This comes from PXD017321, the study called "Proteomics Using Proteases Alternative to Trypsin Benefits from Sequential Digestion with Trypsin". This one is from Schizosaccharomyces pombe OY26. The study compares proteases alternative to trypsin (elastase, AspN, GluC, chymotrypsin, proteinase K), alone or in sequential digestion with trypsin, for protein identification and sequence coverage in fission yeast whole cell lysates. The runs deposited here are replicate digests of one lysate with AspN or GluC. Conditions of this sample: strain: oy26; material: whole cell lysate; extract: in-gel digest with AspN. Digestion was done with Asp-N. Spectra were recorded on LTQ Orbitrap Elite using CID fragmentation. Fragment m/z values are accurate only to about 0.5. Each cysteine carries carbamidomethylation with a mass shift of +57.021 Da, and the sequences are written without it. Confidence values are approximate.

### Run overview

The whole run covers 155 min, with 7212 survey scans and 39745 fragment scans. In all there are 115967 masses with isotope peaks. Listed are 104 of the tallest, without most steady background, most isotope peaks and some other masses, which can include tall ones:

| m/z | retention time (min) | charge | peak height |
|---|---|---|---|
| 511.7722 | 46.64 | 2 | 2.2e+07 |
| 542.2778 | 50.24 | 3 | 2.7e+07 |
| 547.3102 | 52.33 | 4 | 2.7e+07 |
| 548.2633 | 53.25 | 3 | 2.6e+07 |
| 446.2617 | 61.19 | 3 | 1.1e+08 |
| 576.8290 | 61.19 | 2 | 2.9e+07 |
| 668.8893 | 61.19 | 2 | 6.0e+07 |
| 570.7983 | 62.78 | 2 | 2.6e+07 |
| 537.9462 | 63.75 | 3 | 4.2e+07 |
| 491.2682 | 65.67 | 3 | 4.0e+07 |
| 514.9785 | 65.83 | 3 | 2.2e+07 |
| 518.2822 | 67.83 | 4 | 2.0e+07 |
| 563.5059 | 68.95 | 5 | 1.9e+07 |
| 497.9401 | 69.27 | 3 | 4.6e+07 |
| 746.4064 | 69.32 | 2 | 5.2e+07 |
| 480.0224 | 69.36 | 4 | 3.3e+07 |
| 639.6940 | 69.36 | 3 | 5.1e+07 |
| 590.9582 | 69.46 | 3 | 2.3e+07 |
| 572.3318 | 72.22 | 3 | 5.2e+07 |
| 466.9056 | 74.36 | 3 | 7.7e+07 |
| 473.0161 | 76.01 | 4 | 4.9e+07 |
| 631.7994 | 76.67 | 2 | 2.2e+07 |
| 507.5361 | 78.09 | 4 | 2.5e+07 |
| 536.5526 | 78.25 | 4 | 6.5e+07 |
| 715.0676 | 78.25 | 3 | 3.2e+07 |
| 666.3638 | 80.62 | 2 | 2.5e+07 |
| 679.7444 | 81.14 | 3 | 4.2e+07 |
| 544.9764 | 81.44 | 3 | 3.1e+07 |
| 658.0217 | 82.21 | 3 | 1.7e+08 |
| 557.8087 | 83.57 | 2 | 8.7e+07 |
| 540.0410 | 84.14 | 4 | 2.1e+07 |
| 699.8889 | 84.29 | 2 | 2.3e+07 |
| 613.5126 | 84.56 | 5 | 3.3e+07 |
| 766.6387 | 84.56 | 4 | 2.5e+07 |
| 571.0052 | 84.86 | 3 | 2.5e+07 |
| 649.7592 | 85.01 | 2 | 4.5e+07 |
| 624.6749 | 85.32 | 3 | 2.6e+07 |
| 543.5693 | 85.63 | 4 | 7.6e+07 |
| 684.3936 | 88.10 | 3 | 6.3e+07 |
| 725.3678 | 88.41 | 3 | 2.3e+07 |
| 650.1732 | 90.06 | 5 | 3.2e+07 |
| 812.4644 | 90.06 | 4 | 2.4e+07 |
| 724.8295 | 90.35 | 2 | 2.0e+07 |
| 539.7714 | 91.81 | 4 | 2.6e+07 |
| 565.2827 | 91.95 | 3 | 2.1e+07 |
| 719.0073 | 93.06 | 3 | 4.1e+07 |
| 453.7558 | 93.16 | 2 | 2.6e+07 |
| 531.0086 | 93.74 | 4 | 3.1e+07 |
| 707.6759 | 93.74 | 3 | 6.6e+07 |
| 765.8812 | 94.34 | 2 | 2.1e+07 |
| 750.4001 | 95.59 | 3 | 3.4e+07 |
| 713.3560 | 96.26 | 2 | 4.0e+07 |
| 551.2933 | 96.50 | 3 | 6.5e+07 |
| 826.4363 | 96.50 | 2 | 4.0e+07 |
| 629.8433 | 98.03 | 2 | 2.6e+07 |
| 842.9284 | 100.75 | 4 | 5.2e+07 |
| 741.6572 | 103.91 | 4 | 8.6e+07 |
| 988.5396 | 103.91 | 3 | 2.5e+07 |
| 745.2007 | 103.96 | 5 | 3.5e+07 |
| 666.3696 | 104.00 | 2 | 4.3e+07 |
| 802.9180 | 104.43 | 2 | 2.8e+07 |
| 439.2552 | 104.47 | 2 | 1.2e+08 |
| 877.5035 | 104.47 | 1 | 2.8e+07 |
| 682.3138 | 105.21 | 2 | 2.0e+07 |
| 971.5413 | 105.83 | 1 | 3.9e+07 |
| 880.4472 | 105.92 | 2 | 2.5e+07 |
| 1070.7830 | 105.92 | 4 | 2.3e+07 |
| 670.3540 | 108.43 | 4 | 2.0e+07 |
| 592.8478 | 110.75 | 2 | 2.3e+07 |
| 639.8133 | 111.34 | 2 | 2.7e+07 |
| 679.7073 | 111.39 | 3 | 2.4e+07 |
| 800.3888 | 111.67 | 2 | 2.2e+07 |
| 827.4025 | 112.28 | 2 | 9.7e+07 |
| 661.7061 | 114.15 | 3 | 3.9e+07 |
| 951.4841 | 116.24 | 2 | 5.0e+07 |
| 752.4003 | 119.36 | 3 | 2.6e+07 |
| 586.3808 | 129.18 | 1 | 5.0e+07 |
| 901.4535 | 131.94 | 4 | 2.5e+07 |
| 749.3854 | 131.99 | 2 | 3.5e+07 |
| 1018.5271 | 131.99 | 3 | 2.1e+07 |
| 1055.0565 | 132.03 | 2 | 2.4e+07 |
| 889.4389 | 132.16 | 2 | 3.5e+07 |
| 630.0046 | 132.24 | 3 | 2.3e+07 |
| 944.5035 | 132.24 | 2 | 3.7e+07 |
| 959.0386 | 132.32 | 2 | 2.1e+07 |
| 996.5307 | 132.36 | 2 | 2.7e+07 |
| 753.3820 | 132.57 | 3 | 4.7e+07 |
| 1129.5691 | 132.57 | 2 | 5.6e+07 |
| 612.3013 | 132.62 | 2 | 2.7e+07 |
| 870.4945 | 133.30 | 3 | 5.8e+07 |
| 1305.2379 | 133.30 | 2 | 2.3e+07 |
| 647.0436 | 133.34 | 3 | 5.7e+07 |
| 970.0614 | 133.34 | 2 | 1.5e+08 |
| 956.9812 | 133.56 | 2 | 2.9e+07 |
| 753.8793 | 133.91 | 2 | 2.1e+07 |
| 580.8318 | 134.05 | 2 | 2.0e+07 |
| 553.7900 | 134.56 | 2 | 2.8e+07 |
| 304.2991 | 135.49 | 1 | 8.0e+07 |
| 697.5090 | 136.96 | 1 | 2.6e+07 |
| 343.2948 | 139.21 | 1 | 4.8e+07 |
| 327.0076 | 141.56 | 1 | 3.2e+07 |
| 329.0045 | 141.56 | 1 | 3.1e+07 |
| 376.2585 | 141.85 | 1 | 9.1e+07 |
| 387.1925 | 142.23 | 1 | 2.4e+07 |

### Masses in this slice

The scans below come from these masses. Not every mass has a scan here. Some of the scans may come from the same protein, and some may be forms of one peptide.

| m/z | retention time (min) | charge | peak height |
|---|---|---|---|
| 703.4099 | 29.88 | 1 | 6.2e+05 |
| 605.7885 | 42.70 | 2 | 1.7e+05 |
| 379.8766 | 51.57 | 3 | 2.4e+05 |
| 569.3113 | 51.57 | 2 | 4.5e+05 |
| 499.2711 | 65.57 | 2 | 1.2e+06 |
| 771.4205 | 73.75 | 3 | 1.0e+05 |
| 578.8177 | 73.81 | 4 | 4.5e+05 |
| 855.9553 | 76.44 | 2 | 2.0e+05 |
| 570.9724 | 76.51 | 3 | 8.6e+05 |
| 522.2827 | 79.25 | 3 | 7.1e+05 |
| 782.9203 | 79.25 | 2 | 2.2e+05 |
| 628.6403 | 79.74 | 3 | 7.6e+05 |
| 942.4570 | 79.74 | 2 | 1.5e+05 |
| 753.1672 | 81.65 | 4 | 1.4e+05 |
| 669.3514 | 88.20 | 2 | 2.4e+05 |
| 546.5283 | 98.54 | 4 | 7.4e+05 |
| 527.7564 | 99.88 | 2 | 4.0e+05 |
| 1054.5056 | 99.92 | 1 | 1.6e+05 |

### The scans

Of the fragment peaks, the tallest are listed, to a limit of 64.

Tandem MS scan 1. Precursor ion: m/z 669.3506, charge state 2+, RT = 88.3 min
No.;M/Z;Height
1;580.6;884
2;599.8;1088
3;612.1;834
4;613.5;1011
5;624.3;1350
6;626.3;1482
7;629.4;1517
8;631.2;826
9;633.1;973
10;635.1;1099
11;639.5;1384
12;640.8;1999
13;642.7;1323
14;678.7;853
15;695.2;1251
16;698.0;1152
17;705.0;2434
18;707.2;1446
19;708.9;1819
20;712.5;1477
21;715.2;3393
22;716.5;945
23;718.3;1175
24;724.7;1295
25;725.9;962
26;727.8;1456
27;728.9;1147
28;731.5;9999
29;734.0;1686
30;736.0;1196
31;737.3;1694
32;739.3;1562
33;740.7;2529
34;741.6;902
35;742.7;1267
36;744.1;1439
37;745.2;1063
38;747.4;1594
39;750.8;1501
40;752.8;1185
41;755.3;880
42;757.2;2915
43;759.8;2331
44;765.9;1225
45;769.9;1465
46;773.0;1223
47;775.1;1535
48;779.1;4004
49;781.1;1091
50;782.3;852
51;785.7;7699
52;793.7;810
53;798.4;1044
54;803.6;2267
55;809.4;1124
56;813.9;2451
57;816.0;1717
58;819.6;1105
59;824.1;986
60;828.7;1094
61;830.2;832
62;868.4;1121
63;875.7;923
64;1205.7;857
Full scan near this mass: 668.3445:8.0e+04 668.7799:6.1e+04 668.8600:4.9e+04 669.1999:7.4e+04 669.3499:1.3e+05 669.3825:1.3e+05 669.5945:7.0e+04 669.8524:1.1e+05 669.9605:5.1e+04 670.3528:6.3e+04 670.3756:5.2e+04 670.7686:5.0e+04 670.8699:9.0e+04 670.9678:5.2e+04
Hits:
1. DQLLEIYTKTN (prob. 0.90)
From: Aminopeptidase 1 (ape1, Q9USX1)
Peaks accounted for:
m/z 626.3: y5
m/z 739.3: y6
m/z 868.4: y7
m/z 1205.7: b10

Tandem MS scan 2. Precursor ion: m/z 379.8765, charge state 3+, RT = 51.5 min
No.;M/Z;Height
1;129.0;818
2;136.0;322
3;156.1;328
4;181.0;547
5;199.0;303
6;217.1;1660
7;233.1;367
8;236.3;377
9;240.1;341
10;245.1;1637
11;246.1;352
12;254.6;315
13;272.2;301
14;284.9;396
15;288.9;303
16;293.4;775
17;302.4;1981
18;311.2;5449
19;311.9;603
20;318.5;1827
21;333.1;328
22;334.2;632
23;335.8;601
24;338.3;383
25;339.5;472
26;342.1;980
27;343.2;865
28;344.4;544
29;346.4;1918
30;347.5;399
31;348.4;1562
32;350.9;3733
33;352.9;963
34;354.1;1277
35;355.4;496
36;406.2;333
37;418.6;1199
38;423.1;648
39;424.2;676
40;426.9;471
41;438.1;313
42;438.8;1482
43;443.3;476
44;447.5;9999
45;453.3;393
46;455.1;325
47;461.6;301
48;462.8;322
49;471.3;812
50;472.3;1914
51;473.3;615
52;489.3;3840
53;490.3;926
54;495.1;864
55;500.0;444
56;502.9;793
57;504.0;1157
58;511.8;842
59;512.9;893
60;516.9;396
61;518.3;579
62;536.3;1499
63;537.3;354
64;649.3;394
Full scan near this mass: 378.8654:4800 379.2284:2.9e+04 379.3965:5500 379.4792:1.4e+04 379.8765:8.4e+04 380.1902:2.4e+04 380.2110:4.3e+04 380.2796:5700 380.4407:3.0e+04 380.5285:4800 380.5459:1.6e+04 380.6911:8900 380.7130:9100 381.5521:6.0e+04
Hits:
1. DEKYIQKTL (prob. 0.99)
From: Aminopeptidase 1 (ape1, Q9USX1)
Peaks accounted for:
m/z 136.0: immonium Y
m/z 217.1: a2
m/z 233.1: y2
m/z 245.1: b2 or y4++
m/z 447.5: y7++
m/z 472.3: y4-NH3
m/z 473.3: y4-NH3 13C
m/z 489.3: y4
m/z 490.3: y4 13C
m/z 504.0: b8++
m/z 511.8: y8++
m/z 536.3: b4
m/z 537.3: b4 13C
m/z 649.3: b5

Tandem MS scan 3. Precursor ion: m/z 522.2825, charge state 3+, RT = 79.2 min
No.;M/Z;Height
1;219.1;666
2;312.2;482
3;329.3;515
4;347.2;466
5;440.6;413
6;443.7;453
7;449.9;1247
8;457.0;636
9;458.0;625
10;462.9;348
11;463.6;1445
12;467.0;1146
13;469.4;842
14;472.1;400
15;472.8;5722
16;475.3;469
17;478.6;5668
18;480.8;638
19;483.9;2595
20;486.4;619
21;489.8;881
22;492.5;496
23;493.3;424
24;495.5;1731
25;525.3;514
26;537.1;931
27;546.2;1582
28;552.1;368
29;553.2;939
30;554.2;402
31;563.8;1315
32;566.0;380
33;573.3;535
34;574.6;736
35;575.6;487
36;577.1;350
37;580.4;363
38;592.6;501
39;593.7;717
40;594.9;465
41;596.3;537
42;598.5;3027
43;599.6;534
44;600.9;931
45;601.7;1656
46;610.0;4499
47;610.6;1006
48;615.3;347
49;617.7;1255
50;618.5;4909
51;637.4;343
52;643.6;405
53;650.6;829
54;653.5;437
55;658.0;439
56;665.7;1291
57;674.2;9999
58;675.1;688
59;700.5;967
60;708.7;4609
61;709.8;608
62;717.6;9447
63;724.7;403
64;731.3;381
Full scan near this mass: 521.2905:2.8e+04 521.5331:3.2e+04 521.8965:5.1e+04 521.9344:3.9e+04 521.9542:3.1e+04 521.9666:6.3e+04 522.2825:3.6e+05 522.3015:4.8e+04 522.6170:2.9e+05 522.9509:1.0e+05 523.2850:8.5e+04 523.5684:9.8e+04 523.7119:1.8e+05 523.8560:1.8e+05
Hits:
1. DTKLYERALQQSL (prob. 0.99)
From: Aminopeptidase 1 (ape1, Q9USX1)
Peaks accounted for:
m/z 219.1: y2
m/z 347.2: y3
m/z 449.9: b11+++
m/z 472.8: y8++
m/z 475.3: y4
m/z 537.1: b9-H2O++
m/z 546.2: b9++
m/z 600.9: b10-H2O++
m/z 610.0: b10++
m/z 674.2: b11++
m/z 717.6: b12++

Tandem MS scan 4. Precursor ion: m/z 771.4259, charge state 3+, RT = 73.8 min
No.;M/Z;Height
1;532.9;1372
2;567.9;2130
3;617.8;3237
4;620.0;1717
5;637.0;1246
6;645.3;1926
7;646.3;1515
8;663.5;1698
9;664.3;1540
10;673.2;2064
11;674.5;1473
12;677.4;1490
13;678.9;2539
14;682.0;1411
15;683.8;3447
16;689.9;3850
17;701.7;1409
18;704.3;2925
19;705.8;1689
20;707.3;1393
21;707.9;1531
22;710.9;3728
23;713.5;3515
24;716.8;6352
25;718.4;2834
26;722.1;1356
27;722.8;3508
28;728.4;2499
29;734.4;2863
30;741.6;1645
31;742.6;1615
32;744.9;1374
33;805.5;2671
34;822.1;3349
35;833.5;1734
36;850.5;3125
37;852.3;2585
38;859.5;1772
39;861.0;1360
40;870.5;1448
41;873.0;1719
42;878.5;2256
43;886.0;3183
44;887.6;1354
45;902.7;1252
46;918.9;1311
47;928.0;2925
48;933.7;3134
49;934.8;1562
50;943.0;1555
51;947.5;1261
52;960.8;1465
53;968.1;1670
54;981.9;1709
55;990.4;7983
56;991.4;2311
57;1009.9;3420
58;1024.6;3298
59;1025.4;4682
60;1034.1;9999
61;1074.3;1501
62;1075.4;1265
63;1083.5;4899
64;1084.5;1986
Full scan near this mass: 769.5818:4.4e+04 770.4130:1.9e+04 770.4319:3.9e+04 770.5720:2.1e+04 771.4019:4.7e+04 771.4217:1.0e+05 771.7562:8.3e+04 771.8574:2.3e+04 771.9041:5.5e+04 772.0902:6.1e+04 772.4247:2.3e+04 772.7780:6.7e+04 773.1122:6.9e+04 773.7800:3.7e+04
Hits:
1. DHLKKLSQIAVEKPDYLSVE (prob. 0.90)
From: Aminopeptidase 1 (ape1, Q9USX1)
Peaks accounted for:
m/z 567.9: b10++
m/z 617.8: b11++
m/z 682.0: y12++ or b12++
m/z 718.4: b6-NH3
m/z 852.3: b15++
m/z 933.7: b16++
m/z 990.4: b17++
m/z 1034.1: b18++
m/z 1083.5: b19++

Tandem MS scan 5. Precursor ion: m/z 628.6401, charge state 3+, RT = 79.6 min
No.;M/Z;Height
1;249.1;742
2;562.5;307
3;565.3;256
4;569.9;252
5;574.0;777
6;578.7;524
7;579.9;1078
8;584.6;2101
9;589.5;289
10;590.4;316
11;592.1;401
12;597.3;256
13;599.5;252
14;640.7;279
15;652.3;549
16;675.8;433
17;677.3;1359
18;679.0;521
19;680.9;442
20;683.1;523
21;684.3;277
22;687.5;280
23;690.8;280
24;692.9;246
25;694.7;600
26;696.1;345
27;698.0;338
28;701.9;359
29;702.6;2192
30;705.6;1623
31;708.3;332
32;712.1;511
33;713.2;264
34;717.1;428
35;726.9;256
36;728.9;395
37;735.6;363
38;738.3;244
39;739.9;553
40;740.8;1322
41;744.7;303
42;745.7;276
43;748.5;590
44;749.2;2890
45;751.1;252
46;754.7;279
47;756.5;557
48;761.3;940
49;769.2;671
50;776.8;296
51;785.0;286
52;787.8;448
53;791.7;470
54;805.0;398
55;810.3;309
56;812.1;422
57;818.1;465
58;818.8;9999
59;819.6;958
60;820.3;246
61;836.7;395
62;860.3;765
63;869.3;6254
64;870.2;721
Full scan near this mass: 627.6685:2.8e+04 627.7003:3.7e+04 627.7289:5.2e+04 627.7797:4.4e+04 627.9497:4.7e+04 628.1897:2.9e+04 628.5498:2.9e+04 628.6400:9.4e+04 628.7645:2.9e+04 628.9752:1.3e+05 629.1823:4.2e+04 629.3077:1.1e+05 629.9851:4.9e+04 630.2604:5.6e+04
Hits:
1. DPYVRNSCLRAFGVTE (prob. 0.98)
From: Aminopeptidase 1 (ape1, Q9USX1)
Peaks accounted for:
m/z 249.1: y2
m/z 579.9: b15+++
m/z 584.6: y15-H2O+++ or y15-NH3+++
m/z 705.6: y12++
m/z 740.8: b12++
m/z 761.3: y7-H2O
m/z 818.8: b14++
m/z 869.3: b15++

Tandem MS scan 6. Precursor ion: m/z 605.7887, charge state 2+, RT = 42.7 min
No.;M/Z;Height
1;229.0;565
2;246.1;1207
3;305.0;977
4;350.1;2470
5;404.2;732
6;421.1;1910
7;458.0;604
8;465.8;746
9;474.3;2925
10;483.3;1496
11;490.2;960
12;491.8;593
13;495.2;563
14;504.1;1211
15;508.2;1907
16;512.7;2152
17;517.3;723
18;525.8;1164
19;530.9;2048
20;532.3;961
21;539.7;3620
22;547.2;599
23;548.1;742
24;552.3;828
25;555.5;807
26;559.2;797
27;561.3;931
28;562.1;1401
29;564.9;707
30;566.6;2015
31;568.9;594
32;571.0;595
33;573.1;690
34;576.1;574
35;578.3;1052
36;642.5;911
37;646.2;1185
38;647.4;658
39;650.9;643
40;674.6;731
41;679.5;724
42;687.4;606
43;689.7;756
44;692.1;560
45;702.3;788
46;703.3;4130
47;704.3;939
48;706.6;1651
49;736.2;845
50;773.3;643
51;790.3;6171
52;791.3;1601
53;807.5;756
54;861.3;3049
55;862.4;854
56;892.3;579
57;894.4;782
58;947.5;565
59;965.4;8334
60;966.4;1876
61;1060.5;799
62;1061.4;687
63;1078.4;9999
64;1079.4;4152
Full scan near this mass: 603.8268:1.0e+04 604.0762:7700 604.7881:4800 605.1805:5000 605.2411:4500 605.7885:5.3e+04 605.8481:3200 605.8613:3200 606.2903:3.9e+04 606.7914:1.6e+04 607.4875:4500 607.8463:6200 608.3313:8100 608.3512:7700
Hits:
1. DAYASGNKSAIN (prob. 0.99)
From: Aminopeptidase 1 (ape1, Q9USX1)
Peaks accounted for:
m/z 229.0: y2-NH3
m/z 246.1: y2
m/z 350.1: b3
m/z 404.2: y4
m/z 421.1: b4
m/z 483.3: b10++
m/z 490.2: b5-H2O
m/z 508.2: b5
m/z 512.7: y10++
m/z 532.3: y5
m/z 539.7: b11++
m/z 547.2: b6-H2O
m/z 646.2: y6
m/z 647.4: y6 13C
m/z 703.3: y7
m/z 704.3: y7 13C
m/z 773.3: y8-NH3
m/z 790.3: y8
m/z 791.3: y8 13C
m/z 861.3: y9
m/z 862.4: y9 13C
m/z 894.4: b9
m/z 965.4: b10
m/z 966.4: b10 13C
m/z 1060.5: b11-H2O
m/z 1078.4: b11
m/z 1079.4: b11 13C

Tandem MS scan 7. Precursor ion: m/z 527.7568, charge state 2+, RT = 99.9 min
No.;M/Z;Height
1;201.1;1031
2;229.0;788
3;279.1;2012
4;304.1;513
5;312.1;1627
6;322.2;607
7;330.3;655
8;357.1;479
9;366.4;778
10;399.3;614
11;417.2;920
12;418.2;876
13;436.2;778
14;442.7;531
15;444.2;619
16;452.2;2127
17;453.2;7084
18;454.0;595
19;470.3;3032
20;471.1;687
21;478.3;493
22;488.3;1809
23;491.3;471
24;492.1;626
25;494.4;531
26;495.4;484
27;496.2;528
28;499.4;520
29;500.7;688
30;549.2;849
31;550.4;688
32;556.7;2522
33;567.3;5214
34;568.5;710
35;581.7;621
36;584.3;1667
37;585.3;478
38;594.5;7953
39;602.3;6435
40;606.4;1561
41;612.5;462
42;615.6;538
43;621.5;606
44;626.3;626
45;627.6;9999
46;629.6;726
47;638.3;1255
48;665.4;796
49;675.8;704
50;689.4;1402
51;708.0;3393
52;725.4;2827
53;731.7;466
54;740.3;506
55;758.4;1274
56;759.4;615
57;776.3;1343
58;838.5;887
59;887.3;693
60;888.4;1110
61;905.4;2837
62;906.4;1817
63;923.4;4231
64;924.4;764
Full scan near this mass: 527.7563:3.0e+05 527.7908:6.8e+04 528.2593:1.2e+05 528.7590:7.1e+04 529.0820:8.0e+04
Hits:
1. DTISANSSFI (prob. 0.99)
From: Aminopeptidase 1 (ape1, Q9USX1)
Peaks accounted for:
m/z 279.1: y2
m/z 312.1: b3-H2O
m/z 399.3: b4-H2O
m/z 417.2: b4
m/z 453.2: y4
m/z 454.0: y4 13C
m/z 470.3: b5-H2O
m/z 471.1: b5-H2O 13C
m/z 488.3: b5
m/z 549.2: y5-H2O
m/z 567.3: y5
m/z 584.3: b6-H2O
m/z 602.3: b6
m/z 638.3: y6
m/z 689.4: b7
m/z 725.4: y7
m/z 758.4: b8-H2O
m/z 776.3: b8
m/z 838.5: y8
m/z 905.4: b9-H2O
m/z 923.4: b9
m/z 924.4: b9 13C

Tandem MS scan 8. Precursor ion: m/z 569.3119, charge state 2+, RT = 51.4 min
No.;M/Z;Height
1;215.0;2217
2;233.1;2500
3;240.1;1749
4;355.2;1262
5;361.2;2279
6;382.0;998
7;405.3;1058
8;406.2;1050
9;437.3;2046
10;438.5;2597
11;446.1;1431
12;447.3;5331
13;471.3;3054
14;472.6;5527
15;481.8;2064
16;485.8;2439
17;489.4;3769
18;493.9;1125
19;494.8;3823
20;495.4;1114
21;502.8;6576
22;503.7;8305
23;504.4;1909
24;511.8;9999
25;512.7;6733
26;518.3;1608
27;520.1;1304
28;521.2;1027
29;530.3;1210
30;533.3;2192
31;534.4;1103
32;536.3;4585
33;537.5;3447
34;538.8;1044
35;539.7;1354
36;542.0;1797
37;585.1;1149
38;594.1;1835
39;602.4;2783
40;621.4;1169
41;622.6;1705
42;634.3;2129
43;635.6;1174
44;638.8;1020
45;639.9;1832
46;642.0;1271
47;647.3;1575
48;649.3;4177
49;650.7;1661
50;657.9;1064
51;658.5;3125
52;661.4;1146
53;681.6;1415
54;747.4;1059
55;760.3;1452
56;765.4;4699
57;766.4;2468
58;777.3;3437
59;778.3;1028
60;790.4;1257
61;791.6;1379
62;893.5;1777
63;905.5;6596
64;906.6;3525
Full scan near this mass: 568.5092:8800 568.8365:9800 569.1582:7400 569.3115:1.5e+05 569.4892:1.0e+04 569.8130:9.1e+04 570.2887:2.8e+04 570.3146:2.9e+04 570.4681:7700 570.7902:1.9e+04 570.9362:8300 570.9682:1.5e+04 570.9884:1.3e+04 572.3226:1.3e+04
The same neutral mass as scan 2, in a different charge state and at about the same time. The peaks in common include scan 2's b4, b5, b8++, y2, y4, y7++ and y8++.
Hits:
1. DEKYIQKTL (prob. 0.99)
From: Aminopeptidase 1 (ape1, Q9USX1)
Peaks accounted for:
m/z 233.1: y2
m/z 355.2: b3-H2O
m/z 361.2: y3
m/z 447.3: y7++
m/z 489.4: y4
m/z 503.7: b8++
m/z 511.8: y8++
m/z 518.3: b4-H2O
m/z 536.3: b4
m/z 602.4: y5
m/z 649.3: b5
m/z 747.4: y6-H2O
m/z 760.3: b6-NH3
m/z 765.4: y6
m/z 766.4: y6 13C
m/z 777.3: b6
m/z 778.3: b6 13C
m/z 893.5: y7
m/z 905.5: b7
m/z 906.6: b7 13C

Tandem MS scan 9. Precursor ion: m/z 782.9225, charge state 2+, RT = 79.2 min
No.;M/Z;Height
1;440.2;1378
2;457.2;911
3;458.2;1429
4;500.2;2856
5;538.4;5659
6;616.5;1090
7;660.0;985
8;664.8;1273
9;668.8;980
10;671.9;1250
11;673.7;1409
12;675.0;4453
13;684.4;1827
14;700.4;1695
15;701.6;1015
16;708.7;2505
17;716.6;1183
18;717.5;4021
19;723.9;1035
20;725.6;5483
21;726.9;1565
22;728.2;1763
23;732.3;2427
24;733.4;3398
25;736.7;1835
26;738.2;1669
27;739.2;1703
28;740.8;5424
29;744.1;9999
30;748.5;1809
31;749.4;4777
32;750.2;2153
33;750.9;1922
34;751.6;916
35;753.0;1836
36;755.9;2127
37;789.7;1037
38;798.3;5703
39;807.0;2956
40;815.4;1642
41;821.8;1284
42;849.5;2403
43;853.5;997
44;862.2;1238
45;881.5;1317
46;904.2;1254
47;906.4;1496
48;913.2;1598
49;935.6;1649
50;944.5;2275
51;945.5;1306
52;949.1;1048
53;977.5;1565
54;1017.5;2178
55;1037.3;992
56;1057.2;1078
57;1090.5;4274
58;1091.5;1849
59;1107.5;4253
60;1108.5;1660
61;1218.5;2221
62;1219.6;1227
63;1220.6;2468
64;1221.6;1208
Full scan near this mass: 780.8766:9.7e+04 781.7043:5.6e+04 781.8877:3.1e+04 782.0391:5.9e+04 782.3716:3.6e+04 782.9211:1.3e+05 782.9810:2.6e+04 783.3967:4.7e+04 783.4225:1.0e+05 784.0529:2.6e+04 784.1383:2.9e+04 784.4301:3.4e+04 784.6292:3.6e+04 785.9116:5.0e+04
Hits:
1. DTKLYERALQQSL (prob. 0.99)
From: Aminopeptidase 1 (ape1, Q9USX1)
Peaks accounted for:
m/z 440.2: b4-H2O
m/z 457.2: y4-H2O
m/z 458.2: b4
m/z 675.0: y11++
m/z 717.5: b12++
m/z 725.6: y12++
m/z 732.3: b6-H2O
m/z 798.3: y7-NH3
m/z 815.4: y7
m/z 906.4: b7
m/z 944.5: y8
m/z 945.5: y8 13C
m/z 977.5: b8
m/z 1090.5: b9
m/z 1091.5: b9 13C
m/z 1107.5: y9
m/z 1108.5: y9 13C
m/z 1218.5: b10
m/z 1219.6: b10 13C
m/z 1220.6: y10
m/z 1221.6: y10 13C

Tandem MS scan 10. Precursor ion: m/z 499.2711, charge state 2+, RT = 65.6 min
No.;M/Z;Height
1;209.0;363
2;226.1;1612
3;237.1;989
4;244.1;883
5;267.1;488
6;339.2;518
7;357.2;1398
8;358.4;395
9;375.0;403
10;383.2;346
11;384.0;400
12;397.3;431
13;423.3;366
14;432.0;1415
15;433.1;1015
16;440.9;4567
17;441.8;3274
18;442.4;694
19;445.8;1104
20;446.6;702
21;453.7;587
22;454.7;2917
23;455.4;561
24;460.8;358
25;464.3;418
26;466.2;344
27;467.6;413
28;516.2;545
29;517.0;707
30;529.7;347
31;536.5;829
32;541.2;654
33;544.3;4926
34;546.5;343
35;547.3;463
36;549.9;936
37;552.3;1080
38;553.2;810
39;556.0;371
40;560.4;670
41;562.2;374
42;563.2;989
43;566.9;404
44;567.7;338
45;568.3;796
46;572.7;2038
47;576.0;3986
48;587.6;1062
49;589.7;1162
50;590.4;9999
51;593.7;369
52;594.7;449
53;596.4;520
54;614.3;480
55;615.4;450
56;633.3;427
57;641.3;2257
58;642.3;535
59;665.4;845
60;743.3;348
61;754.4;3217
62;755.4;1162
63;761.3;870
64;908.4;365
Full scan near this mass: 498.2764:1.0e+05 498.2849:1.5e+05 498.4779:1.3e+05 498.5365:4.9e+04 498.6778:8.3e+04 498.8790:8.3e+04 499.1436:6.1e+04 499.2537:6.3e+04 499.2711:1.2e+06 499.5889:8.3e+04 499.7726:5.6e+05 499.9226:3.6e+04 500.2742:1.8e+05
Hits:
1. DKIKEFFA (prob. 0.99)
From: Aminopeptidase 1 (ape1, Q9USX1)
Peaks accounted for:
m/z 226.1: b2-H2O
m/z 237.1: y2
m/z 244.1: b2
m/z 339.2: b3-H2O
m/z 357.2: b3
m/z 454.7: b7++
m/z 596.4: b5-H2O
m/z 614.3: b5
m/z 641.3: y5
m/z 642.3: y5 13C
m/z 743.3: b6-H2O
m/z 754.4: y6
m/z 755.4: y6 13C
m/z 761.3: b6
m/z 908.4: b7

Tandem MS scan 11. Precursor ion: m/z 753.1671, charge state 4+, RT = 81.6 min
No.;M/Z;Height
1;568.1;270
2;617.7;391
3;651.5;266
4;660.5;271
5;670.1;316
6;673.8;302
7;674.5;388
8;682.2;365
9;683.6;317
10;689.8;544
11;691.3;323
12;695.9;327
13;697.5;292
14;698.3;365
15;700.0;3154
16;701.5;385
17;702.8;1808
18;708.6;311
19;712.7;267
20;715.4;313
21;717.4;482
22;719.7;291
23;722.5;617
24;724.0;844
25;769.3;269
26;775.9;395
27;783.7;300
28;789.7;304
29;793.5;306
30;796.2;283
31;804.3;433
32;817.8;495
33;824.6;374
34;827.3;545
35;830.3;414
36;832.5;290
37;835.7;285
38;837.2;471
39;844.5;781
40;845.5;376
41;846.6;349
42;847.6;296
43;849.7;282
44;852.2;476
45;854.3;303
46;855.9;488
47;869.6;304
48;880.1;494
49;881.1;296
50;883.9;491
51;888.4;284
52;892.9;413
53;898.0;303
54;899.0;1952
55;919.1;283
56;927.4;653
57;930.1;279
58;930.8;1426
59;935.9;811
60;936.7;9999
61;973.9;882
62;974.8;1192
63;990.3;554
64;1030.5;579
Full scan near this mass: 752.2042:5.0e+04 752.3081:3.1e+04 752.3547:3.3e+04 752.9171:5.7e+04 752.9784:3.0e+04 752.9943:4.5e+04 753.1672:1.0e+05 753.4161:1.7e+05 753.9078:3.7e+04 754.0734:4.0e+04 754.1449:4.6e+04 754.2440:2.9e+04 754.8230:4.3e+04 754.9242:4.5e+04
Hits:
1. DHLKKLSQIAVEKPDYLSVEDRAGLIA isolated at M+1 (prob. 0.99)
From: Aminopeptidase 1 (ape1, Q9USX1)
Peaks accounted for:
m/z 702.8: y13-NH3++ or y13-H2O++
m/z 715.4: y7
m/z 724.0: y20-H2O+++
m/z 844.5: y8
m/z 845.5: y8 13C
m/z 973.9: y18++ or b26+++

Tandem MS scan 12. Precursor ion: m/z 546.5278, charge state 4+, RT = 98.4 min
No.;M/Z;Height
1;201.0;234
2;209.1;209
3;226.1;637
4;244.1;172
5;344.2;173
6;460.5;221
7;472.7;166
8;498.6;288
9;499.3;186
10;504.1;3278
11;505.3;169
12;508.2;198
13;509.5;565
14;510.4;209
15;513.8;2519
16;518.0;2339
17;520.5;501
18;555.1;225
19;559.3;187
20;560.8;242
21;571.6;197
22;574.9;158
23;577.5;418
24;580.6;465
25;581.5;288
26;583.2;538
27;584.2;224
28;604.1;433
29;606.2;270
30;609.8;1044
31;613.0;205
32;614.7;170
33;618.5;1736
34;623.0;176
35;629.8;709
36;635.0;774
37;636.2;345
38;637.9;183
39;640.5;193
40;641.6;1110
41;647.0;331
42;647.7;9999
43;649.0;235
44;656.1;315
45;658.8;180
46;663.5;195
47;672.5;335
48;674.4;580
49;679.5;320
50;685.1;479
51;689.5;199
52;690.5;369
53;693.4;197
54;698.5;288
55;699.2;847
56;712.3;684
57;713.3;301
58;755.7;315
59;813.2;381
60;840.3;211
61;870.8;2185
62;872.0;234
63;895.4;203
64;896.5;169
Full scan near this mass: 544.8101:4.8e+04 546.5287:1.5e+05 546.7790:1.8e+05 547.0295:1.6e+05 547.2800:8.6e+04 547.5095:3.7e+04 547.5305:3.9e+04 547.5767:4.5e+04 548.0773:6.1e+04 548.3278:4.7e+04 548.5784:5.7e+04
Hits:
1. DKSLDDITRWLKENRYM (prob. 0.99)
From: Aminopeptidase 1 (ape1, Q9USX1)
Peaks accounted for:
m/z 504.1: y11+++
m/z 513.8: b9-H2O++
m/z 583.2: y4
m/z 584.2: y4 13C
m/z 618.5: y14+++ or b15-H2O+++
m/z 641.6: y15-H2O+++
m/z 647.7: y15+++
m/z 674.4: b6
m/z 699.2: y10++
m/z 712.3: y5
m/z 713.3: y5 13C
m/z 840.3: y6
m/z 870.8: y13++

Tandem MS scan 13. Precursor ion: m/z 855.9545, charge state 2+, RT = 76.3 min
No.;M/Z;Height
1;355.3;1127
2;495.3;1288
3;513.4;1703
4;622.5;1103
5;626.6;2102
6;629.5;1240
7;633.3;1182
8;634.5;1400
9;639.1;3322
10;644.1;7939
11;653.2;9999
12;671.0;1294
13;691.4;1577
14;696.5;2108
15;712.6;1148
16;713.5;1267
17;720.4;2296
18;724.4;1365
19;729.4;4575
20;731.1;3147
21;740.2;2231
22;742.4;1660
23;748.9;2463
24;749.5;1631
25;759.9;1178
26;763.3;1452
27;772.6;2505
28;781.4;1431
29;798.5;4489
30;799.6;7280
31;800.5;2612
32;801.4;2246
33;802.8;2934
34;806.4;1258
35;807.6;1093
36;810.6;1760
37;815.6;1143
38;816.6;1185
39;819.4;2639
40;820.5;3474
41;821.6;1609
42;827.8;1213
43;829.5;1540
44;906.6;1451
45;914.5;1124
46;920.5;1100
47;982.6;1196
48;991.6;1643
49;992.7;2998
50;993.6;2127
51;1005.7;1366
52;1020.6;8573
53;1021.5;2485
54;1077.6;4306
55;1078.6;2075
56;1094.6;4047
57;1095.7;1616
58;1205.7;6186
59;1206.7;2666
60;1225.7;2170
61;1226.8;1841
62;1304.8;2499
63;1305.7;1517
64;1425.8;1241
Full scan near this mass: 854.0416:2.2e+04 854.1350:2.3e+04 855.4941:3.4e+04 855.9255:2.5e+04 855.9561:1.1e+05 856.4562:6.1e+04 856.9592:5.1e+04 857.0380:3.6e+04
Hits:
1. DVASLSRAGYGKVSSTL (prob. 0.99)
From: Aminopeptidase 1 (ape1, Q9USX1)
Peaks accounted for:
m/z 355.3: b4-H2O
m/z 634.5: y6
m/z 653.2: b13++
m/z 691.4: y7
m/z 713.5: y14++
m/z 729.4: b7
m/z 798.5: y16++
m/z 829.5: a9
m/z 982.6: y10
m/z 1020.6: b10
m/z 1021.5: b10 13C
m/z 1077.6: b11
m/z 1078.6: b11 13C
m/z 1205.7: b12
m/z 1206.7: b12 13C
m/z 1225.7: y12
m/z 1226.8: y12 13C
m/z 1304.8: b13
m/z 1305.7: b13 13C
m/z 1425.8: y14

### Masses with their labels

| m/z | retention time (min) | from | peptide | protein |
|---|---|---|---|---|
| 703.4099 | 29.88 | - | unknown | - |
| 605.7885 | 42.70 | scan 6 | DAYASGNKSAIN | ape1 |
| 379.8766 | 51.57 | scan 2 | DEKYIQKTL | ape1 |
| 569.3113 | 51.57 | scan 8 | DEKYIQKTL | ape1 |
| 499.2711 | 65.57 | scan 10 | DKIKEFFA | ape1 |
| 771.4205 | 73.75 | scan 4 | DHLKKLSQIAVEKPDYLSVE | ape1 |
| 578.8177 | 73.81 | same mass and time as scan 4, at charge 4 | DHLKKLSQIAVEKPDYLSVE | ape1 |
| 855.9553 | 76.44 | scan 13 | DVASLSRAGYGKVSSTL | ape1 |
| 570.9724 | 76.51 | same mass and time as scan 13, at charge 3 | DVASLSRAGYGKVSSTL | ape1 |
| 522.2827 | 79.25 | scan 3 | DTKLYERALQQSL | ape1 |
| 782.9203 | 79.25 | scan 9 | DTKLYERALQQSL | ape1 |
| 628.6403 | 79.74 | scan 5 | DPYVRNSCLRAFGVTE | ape1 |
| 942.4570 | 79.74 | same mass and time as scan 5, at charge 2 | DPYVRNSCLRAFGVTE | ape1 |
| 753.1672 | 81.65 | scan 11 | DHLKKLSQIAVEKPDYLSVEDRAGLIA isolated at M+1 | ape1 |
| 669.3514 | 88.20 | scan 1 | DQLLEIYTKTN | ape1 |
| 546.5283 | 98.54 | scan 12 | DKSLDDITRWLKENRYM | ape1 |
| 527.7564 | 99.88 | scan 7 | DTISANSSFI | ape1 |
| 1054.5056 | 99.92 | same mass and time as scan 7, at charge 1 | DTISANSSFI | ape1 |

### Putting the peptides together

- Scans 1, 2, 3, 4, 5, 6, 7, 8, 9, 10, 11, 12 and 13: 11 peptides of Aminopeptidase 1 (ape1, Q9USX1). These scans cover residues 558-601, 696-707, 728-763, 833-840 and 843-882 of its 882 residues.